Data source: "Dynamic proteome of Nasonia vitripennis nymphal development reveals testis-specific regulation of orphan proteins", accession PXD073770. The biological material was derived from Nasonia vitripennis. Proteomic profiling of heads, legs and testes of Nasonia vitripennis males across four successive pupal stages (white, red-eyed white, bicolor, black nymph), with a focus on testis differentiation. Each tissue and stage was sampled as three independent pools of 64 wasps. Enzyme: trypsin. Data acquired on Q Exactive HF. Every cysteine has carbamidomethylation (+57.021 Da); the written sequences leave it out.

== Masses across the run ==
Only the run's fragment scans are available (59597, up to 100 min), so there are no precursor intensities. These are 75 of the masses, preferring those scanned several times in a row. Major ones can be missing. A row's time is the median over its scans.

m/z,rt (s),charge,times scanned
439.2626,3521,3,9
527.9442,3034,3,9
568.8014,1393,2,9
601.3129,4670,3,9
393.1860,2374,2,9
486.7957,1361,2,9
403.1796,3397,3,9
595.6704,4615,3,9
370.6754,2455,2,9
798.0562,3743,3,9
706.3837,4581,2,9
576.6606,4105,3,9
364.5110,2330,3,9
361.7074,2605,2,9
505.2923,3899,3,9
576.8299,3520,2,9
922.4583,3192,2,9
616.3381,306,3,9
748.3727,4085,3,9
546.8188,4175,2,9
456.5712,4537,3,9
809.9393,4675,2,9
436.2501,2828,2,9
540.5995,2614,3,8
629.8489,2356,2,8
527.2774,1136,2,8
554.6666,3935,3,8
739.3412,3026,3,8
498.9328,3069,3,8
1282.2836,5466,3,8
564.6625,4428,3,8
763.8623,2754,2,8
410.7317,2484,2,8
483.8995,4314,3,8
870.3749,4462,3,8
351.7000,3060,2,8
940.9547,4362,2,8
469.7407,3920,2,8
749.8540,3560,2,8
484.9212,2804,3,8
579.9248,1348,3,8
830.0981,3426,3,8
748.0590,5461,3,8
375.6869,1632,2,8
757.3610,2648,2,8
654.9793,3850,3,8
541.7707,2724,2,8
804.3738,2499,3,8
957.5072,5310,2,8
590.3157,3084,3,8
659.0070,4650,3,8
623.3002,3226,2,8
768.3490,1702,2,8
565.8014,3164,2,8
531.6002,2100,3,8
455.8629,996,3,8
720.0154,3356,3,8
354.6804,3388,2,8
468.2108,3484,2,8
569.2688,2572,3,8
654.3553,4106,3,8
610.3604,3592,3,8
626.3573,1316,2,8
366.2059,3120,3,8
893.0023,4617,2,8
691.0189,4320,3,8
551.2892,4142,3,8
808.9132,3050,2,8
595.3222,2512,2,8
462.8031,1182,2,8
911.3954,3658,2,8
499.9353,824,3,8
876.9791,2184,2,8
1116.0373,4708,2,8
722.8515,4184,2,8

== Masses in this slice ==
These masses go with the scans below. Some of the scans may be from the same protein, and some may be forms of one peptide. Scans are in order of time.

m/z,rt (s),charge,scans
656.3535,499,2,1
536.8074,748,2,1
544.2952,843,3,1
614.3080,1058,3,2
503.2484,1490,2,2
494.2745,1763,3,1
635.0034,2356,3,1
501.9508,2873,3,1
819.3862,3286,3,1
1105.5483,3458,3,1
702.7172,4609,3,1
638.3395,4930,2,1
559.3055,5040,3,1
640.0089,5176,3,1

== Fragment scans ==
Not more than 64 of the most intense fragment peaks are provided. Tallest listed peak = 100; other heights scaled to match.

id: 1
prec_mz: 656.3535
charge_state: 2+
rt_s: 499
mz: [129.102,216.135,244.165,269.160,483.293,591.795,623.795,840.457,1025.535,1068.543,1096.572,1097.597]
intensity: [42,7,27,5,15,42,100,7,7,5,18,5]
Peptide: SKANATQQPAAPK (0.90)
From: La-related protein 1 (A0A7M7M6U7)
Fragment matches:
mz,ion
244.165,y2
483.293,y5
840.457,y8
1025.535,y10
1096.572,y11
216.135,b2
1068.543,b11
129.102,y1-H2O
269.160,b3-H2O

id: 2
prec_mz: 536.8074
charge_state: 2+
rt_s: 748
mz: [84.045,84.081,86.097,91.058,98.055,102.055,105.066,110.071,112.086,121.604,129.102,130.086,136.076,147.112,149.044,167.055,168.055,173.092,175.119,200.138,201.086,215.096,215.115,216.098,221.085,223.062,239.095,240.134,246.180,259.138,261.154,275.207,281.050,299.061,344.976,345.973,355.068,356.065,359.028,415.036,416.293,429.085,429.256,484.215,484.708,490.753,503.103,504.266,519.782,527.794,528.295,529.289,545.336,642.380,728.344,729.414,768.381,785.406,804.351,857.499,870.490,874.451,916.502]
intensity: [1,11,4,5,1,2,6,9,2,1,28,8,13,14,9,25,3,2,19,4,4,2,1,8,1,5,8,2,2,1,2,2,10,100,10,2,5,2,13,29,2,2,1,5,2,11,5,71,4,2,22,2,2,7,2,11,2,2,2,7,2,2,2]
Peptide: SQKSPAEVVK (0.90)
From: Protein Mo25 (100122951, A0A7M7HEY4)
Fragment matches:
mz,ion
147.112,y1
246.180,y2
545.336,y5
642.380,y6
729.414,y7
857.499,y8
429.256,y8^2
216.098,b2
728.344,b7
129.102,y1-H2O
130.086,y1-NH3
527.794,parent-H2O^2
528.295,parent-NH3^2
84.045,immonium E-H2O
84.081,immonium K-NH3
102.055,immonium E

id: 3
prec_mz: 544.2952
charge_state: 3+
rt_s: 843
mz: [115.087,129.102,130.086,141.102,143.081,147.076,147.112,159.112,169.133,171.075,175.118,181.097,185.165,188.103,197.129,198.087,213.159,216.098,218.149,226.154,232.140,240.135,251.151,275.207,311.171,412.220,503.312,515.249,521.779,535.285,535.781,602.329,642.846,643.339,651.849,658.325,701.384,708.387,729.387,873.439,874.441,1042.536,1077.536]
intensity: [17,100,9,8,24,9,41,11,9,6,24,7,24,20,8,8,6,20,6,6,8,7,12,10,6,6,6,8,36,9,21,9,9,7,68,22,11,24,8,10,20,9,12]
Peptide: NTLPKTEENTVEKK (0.90)
From: La-related protein 1 (A0A7M7M6U7)
Fragment matches:
mz,ion
147.112,y1
275.207,y2
503.312,y4
1077.536,y9
651.849,y11^2
708.387,y12^2
216.098,b2
129.102,y1-H2O
130.086,y1-NH3
701.384,y6-NH3
642.846,y11-H2O^2
643.339,y11-NH3^2
198.087,b2-H2O
311.171,b3-H2O
188.103,a2

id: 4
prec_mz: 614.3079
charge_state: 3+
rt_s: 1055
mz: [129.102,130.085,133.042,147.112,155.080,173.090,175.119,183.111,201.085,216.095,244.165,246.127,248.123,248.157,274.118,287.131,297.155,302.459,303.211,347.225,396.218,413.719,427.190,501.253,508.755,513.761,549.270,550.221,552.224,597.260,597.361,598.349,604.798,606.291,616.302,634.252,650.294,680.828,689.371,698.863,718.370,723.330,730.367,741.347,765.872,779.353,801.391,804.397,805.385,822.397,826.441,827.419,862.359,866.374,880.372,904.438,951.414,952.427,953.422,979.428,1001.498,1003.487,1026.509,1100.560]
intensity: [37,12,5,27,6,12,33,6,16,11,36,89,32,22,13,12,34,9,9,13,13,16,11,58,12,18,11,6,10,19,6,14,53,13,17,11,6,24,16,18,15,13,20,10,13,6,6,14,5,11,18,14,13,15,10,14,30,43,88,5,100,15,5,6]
Peptide: QTSQPAQVPGESAQEKR (0.90)
From: La-related protein 1 (A0A7M7M6U7)
Fragment matches:
mz,ion
175.119,y1
303.211,y2
718.370,y6
904.438,y8
1001.498,y9
501.253,y9^2
1100.560,y10
698.863,y13^2
741.347,b7
606.291,y11-NH3^2
427.190,b4-H2O
723.330,b7-H2O
822.397,b8-H2O
287.131,internal SAQ
297.155,internal QPA
396.218,internal PAQV

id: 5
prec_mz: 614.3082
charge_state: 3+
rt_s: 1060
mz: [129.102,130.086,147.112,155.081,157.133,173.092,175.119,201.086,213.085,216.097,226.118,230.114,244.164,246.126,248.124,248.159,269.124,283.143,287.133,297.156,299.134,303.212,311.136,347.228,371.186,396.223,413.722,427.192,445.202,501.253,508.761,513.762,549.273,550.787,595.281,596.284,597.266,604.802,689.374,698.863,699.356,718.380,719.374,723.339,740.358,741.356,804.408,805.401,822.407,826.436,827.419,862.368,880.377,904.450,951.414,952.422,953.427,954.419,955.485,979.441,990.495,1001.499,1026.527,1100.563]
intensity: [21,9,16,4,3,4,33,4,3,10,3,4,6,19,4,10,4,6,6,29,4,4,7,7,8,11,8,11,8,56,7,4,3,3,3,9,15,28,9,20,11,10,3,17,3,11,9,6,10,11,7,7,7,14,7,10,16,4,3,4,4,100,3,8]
The same precursor as scan 4 and at about the same time. Recurring here: scan 4's y1, y2, y6, y8, y9, y9^2, y10 and y13^2.
Peptide: QTSQPAQVPGESAQEKR (0.99)
From: La-related protein 1 (A0A7M7M6U7)
Fragment matches:
mz,ion
175.119,y1
303.212,y2
718.380,y6
904.450,y8
1001.499,y9
501.253,y9^2
1100.563,y10
550.787,y10^2
698.863,y13^2
230.114,b2
445.202,b4
741.356,b7
213.085,b2-NH3
299.134,b3-H2O
427.192,b4-H2O
595.281,b6-H2O
723.339,b7-H2O
822.407,b8-H2O
155.081,internal PG
216.097,internal SQ
226.118,internal QP
269.124,internal SAQ-H2O
287.133,internal SAQ
297.156,internal QPA
396.223,internal PAQV

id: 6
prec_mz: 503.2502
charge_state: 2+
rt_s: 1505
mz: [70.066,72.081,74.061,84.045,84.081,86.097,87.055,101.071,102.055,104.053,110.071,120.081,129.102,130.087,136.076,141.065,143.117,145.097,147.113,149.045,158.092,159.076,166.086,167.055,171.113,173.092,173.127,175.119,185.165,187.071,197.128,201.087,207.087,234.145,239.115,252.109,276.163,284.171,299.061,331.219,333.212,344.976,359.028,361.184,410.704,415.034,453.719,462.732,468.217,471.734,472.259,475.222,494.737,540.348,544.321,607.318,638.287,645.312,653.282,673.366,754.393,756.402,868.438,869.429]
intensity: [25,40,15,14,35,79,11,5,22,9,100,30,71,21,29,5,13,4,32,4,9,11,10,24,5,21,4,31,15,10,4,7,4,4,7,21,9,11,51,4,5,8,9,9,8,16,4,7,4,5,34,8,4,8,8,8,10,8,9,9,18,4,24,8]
Peptide: HNFTVMTR (0.99)
From: Protein Mo25 (100122951, A0A7M7HEY4)
Fragment matches:
mz,ion
175.119,y1
276.163,y2
607.318,y5
754.393,y6
868.438,y7
252.109,b2
158.092,y1-NH3
494.737,parent-NH3^2
72.081,immonium V
74.061,immonium T
87.055,immonium N
104.053,immonium M
110.071,immonium H
120.081,immonium F

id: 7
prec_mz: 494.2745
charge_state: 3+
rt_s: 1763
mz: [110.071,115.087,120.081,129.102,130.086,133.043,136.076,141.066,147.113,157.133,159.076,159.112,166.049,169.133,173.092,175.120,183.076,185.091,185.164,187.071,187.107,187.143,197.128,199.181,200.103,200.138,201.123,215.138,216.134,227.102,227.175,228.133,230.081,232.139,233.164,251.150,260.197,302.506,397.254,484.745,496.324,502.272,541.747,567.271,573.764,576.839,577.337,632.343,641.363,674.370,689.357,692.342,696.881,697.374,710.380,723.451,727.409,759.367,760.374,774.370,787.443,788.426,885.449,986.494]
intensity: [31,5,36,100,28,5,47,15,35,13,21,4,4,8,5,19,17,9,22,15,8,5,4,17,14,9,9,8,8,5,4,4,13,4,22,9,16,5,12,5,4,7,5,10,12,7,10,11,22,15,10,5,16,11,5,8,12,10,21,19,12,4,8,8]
Peptide: AQEDVSKNLVHIK (0.99)
From: Protein Mo25 (100122951, A0A7M7HEY4)
Fragment matches:
mz,ion
147.113,y1
260.197,y2
397.254,y3
496.324,y4
723.451,y6
576.839,y10^2
641.363,y11^2
200.103,b2
129.102,y1-H2O
130.086,y1-NH3
696.881,y12-NH3^2
183.076,b2-NH3
110.071,immonium H
577.337,y10^2+i

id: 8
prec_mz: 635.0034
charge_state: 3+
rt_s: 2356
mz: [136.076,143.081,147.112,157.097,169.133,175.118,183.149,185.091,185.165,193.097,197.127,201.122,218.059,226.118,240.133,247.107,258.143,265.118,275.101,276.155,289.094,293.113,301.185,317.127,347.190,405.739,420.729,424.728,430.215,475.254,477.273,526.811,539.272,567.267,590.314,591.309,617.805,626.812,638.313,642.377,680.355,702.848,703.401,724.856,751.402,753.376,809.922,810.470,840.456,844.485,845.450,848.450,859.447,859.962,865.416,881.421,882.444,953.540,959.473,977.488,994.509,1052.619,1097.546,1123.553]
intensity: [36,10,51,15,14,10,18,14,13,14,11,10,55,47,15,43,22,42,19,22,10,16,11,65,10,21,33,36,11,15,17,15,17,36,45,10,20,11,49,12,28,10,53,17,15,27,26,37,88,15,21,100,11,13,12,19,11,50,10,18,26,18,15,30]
Peptide: SPAQAHWDKAPALVEGPK as its M+1 isotope (0.30)
From: Aminopeptidase N (A0A7M7QJD4), if the peptide is right
Fragment matches:
mz,ion
147.112,y1
301.185,y3
642.377,y6
810.470,y8
405.739,y8^2
859.447,y16^2
185.091,b2
751.402,y14-NH3^2
157.097,a2

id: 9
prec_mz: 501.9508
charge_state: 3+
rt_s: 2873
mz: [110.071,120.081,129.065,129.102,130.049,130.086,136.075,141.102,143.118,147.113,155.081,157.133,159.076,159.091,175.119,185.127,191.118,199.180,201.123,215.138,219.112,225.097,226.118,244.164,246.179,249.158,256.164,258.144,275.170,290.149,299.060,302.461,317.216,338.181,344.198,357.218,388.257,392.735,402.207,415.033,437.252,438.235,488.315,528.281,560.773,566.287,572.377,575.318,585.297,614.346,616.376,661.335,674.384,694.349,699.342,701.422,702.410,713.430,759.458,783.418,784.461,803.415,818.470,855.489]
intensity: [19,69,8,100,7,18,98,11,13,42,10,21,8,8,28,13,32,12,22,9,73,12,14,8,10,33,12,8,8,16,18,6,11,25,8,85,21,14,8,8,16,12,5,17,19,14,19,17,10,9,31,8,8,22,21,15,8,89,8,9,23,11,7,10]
Peptide: YIKPTAEEALAAVK (0.99)
From: Peptidase M14 domain-containing protein (A0A7M7IR12)
Fragment matches:
mz,ion
147.113,y1
246.179,y2
317.216,y3
388.257,y4
572.377,y6
701.422,y7
614.346,y12^2
674.384,b6
803.415,b7
129.102,y1-H2O
130.086,y1-NH3
249.158,a2
256.164,internal ALA
136.075,immonium Y
Likely co-fragmented peptide: SHLVEQINFYQK, 3+, precursor 502.60. Ions: b2 225.097, y2 275.170, b3 338.181, b4 437.252, y3 438.235, b5 566.287, y4 585.297, b6 694.349, y5 699.342

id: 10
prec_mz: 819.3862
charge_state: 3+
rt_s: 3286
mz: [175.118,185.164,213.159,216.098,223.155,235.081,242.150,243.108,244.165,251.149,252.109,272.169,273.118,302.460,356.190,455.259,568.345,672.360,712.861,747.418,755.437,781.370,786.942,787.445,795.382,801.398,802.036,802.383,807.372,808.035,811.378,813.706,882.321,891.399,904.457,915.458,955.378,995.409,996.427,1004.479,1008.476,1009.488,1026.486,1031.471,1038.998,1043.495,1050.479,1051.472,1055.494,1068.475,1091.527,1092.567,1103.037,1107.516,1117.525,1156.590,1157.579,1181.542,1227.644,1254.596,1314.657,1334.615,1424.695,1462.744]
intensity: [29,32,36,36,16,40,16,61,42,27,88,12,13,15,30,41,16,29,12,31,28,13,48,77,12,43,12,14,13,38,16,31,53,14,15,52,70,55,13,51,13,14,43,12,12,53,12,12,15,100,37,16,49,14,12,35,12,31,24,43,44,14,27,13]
Peptide: NHGAANSDDLFSALQNEAKDNPK (0.99)
From: Aminopeptidase N (A0A7M7QJD4)
Fragment matches:
mz,ion
244.165,y2
672.360,y6
801.398,y7
915.458,y8
1043.495,y9
1156.590,y10
1227.644,y11
1314.657,y12
1038.998,y19^2
1103.037,y21^2
781.370,y22^3
252.109,b2
882.321,b9
995.409,b10
1026.486,y9-NH3
235.081,b2-NH3
813.706,parent-NH3^3
273.118,internal ANS
356.190,internal LQN
Likely co-fragmented peptide: VINQILTEM(+15.99)DGMGAK, 2+, precursor 818.41. Ions: b2 213.159, b4 455.259, b5 568.345, y9 955.378, y11 1181.542

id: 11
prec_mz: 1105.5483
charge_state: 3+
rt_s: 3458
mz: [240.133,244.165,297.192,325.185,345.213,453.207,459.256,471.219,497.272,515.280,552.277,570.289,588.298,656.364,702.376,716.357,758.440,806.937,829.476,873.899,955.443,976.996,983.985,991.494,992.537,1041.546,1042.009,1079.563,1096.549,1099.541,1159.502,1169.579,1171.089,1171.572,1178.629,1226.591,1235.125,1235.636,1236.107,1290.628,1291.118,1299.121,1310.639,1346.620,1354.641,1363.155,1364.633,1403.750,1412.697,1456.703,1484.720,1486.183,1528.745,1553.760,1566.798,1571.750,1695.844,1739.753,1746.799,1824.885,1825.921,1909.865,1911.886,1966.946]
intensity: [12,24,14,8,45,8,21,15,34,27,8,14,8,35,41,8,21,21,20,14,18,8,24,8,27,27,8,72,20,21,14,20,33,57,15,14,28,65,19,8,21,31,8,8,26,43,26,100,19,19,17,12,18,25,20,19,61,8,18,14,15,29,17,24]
Peptide: VASSGSVQQQGSSEREEYPAGVSYASVLNPTK as its M+2 isotope (0.99)
From: La-related protein 1 (A0A7M7M6U7)
Fragment matches:
mz,ion
345.213,y3
459.256,y4
758.440,y7
829.476,y8
992.537,y9
1079.563,y10
1178.629,y11
1403.750,y14
702.376,y14^2
1566.798,y15
1695.844,y16
1824.885,y17
1171.089,y22^2
1299.121,y24^2
1363.155,y25^2
1412.697,y26^2
1571.750,y30^2
588.298,b7
716.357,b8
1746.799,b17
873.899,b17^2
1909.865,b18
955.443,b18^2
1484.720,b29^2
1226.591,y23-NH3^2
1290.628,y24-NH3^2
1354.641,y25-NH3^2
240.133,b3-H2O
471.219,b6-H2O
570.289,b7-H2O
325.185,internal LNP

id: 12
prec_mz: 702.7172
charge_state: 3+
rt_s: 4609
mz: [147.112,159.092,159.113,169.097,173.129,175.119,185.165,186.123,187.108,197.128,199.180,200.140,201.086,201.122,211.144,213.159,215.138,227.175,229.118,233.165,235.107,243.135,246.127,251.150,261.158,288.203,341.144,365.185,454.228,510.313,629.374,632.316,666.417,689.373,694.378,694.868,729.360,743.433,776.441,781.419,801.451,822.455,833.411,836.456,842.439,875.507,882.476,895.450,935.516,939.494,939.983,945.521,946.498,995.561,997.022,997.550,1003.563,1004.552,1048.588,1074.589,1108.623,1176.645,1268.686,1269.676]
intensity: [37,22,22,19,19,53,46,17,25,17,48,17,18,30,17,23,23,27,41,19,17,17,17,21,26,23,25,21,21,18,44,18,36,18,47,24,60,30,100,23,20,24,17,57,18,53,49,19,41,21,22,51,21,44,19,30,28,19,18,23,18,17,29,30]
Peptide: IDFEGKKDVAQVFNNILR (0.99)
From: Protein Mo25 (100122951, A0A7M7HEY4)
Fragment matches:
mz,ion
175.119,y1
288.203,y2
629.374,y5
776.441,y6
875.507,y7
1003.563,y8
1074.589,y9
801.451,y14^2
997.022,y17^2
229.118,b2
201.122,a2

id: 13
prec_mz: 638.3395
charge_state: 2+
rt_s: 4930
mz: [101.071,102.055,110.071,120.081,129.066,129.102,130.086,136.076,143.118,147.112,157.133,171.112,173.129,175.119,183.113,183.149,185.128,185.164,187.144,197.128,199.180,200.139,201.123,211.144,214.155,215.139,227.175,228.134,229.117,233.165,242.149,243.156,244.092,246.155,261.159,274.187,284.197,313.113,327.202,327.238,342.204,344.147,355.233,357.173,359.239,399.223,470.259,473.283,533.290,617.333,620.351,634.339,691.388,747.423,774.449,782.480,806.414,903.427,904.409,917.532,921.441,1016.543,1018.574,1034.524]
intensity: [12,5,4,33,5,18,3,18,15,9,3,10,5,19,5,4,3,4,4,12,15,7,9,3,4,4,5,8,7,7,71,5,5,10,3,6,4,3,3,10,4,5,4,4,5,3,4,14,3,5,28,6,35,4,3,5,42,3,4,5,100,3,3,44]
Peptide: AGLLDDAFNLAR (0.99)
From: Aminopeptidase N (A0A7M7QJD4)
Fragment matches:
mz,ion
175.119,y1
246.155,y2
359.239,y3
473.283,y4
620.351,y5
691.388,y6
806.414,y7
921.441,y8
1034.524,y9
129.066,b2
242.149,b3
355.233,b4
470.259,b5
903.427,y8-H2O
904.409,y8-NH3
101.071,a2
214.155,a3
327.238,a4
143.118,internal GL-CO
157.133,internal LA-CO
171.112,internal GL
185.128,internal LA
199.180,internal LL-CO
200.139,internal NL-CO
201.123,internal LD-CO
227.175,internal LL
228.134,internal NL
229.117,internal LD
284.197,internal GLL
342.204,internal LLD
344.147,internal LDD
399.223,internal GLLD
120.081,immonium F

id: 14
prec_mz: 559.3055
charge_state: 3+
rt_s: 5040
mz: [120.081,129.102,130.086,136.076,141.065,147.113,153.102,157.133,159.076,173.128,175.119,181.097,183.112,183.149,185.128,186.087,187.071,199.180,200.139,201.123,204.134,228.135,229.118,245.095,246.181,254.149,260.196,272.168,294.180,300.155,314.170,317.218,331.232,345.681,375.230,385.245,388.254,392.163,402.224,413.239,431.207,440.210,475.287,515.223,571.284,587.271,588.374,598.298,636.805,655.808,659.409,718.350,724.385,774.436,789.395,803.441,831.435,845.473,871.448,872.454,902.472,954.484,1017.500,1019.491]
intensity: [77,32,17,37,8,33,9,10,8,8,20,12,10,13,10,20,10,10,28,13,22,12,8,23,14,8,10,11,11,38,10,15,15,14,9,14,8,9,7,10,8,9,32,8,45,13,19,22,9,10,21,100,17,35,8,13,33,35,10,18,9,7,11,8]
Peptide: LRGEDFLADALSAIGK (0.99)
From: Aminopeptidase N (A0A7M7QJD4)
Fragment matches:
mz,ion
147.113,y1
204.134,y2
317.218,y3
388.254,y4
475.287,y5
588.374,y6
659.409,y7
774.436,y8
845.473,y9
571.284,b5
718.350,b6
831.435,b7
902.472,b8
1017.500,b9
129.102,y1-H2O
130.086,y1-NH3
803.441,a7
141.065,internal SA-H2O
157.133,internal LA-CO
159.076,internal SA
173.128,internal LS-CO
183.112,internal LS-H2O
185.128,internal LA
187.071,internal GE
201.123,internal LS
300.155,internal LAD
385.245,internal LSAI
120.081,immonium F

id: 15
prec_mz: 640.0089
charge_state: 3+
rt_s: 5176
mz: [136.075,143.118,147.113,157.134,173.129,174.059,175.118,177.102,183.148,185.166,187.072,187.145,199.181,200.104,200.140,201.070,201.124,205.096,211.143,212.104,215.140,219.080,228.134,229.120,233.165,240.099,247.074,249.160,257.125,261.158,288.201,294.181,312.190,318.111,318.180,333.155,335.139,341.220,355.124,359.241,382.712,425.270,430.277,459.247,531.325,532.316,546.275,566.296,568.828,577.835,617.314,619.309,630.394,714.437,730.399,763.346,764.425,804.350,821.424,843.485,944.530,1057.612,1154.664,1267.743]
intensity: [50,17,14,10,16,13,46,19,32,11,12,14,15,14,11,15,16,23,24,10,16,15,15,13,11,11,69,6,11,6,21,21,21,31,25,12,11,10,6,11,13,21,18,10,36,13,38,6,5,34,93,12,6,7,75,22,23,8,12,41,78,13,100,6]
Peptide: MDAQGFLPITLIASFHR as its M+1 isotope (0.99)
From: La-related protein 1 (A0A7M7M6U7)
Fragment matches:
mz,ion
175.118,y1
459.247,y3
546.275,y4
617.314,y5
730.399,y6
843.485,y7
944.530,y8
1057.612,y9
1154.664,y10
577.835,y10^2
1267.743,y11
247.074,b2
318.111,b3
763.346,b7
568.828,y10-H2O^2
219.080,a2
177.102,internal GF-CO
183.148,internal LP-CO
187.072,internal DA
187.145,internal IT-CO
200.104,internal AQ
205.096,internal GF
211.143,internal LP
215.140,internal IT
233.165,internal FL-CO
257.125,internal AQG
261.158,internal FL
294.181,internal PIT-H2O
312.190,internal PIT
318.180,internal GFL
333.155,internal QGF

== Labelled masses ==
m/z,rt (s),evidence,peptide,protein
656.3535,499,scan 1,SKANATQQPAAPK,La-related protein 1 (A0A7M7M6U7)
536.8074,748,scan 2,SQKSPAEVVK,Protein Mo25 (A0A7M7HEY4)
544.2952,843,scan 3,NTLPKTEENTVEKK,La-related protein 1 (A0A7M7M6U7)
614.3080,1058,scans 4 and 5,QTSQPAQVPGESAQEKR,La-related protein 1 (A0A7M7M6U7)
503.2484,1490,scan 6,HNFTVMTR,Protein Mo25 (A0A7M7HEY4)
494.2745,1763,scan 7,AQEDVSKNLVHIK,Protein Mo25 (A0A7M7HEY4)
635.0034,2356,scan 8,SPAQAHWDKAPALVEGPK as its M+1 isotope (only a guess),"Aminopeptidase N (A0A7M7QJD4), if the peptide is right"
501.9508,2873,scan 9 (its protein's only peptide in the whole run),YIKPTAEEALAAVK,Peptidase M14 domain-containing protein (A0A7M7IR12) (rests on one peptide)
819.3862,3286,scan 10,NHGAANSDDLFSALQNEAKDNPK,Aminopeptidase N (A0A7M7QJD4)
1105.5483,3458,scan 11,VASSGSVQQQGSSEREEYPAGVSYASVLNPTK as its M+2 isotope,La-related protein 1 (A0A7M7M6U7)
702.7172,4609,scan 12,IDFEGKKDVAQVFNNILR,Protein Mo25 (A0A7M7HEY4)
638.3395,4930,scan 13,AGLLDDAFNLAR,Aminopeptidase N (A0A7M7QJD4)
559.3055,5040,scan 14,LRGEDFLADALSAIGK,Aminopeptidase N (A0A7M7QJD4)
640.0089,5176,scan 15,MDAQGFLPITLIASFHR as its M+1 isotope,La-related protein 1 (A0A7M7M6U7)

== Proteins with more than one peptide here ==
- Scans 1, 3, 4, 5, 11 and 15: 5 peptides of La-related protein 1 (A0A7M7M6U7). These scans cover residues 5-36, 250-262, 591-607, 748-761 and 984-1000 of its 1380 residues.
- Scans 2, 6, 7 and 12: 4 peptides of Protein Mo25 (100122951, A0A7M7HEY4). These scans cover residues 36-45, 64-76, 116-133 and 267-274 of its 365 residues.
- Scans 10, 13 and 14: 3 peptides of Aminopeptidase N (A0A7M7QJD4). These scans cover residues 615-626, 844-859 and 1391-1413 of its 1865 residues. Scan 8 may belong here too.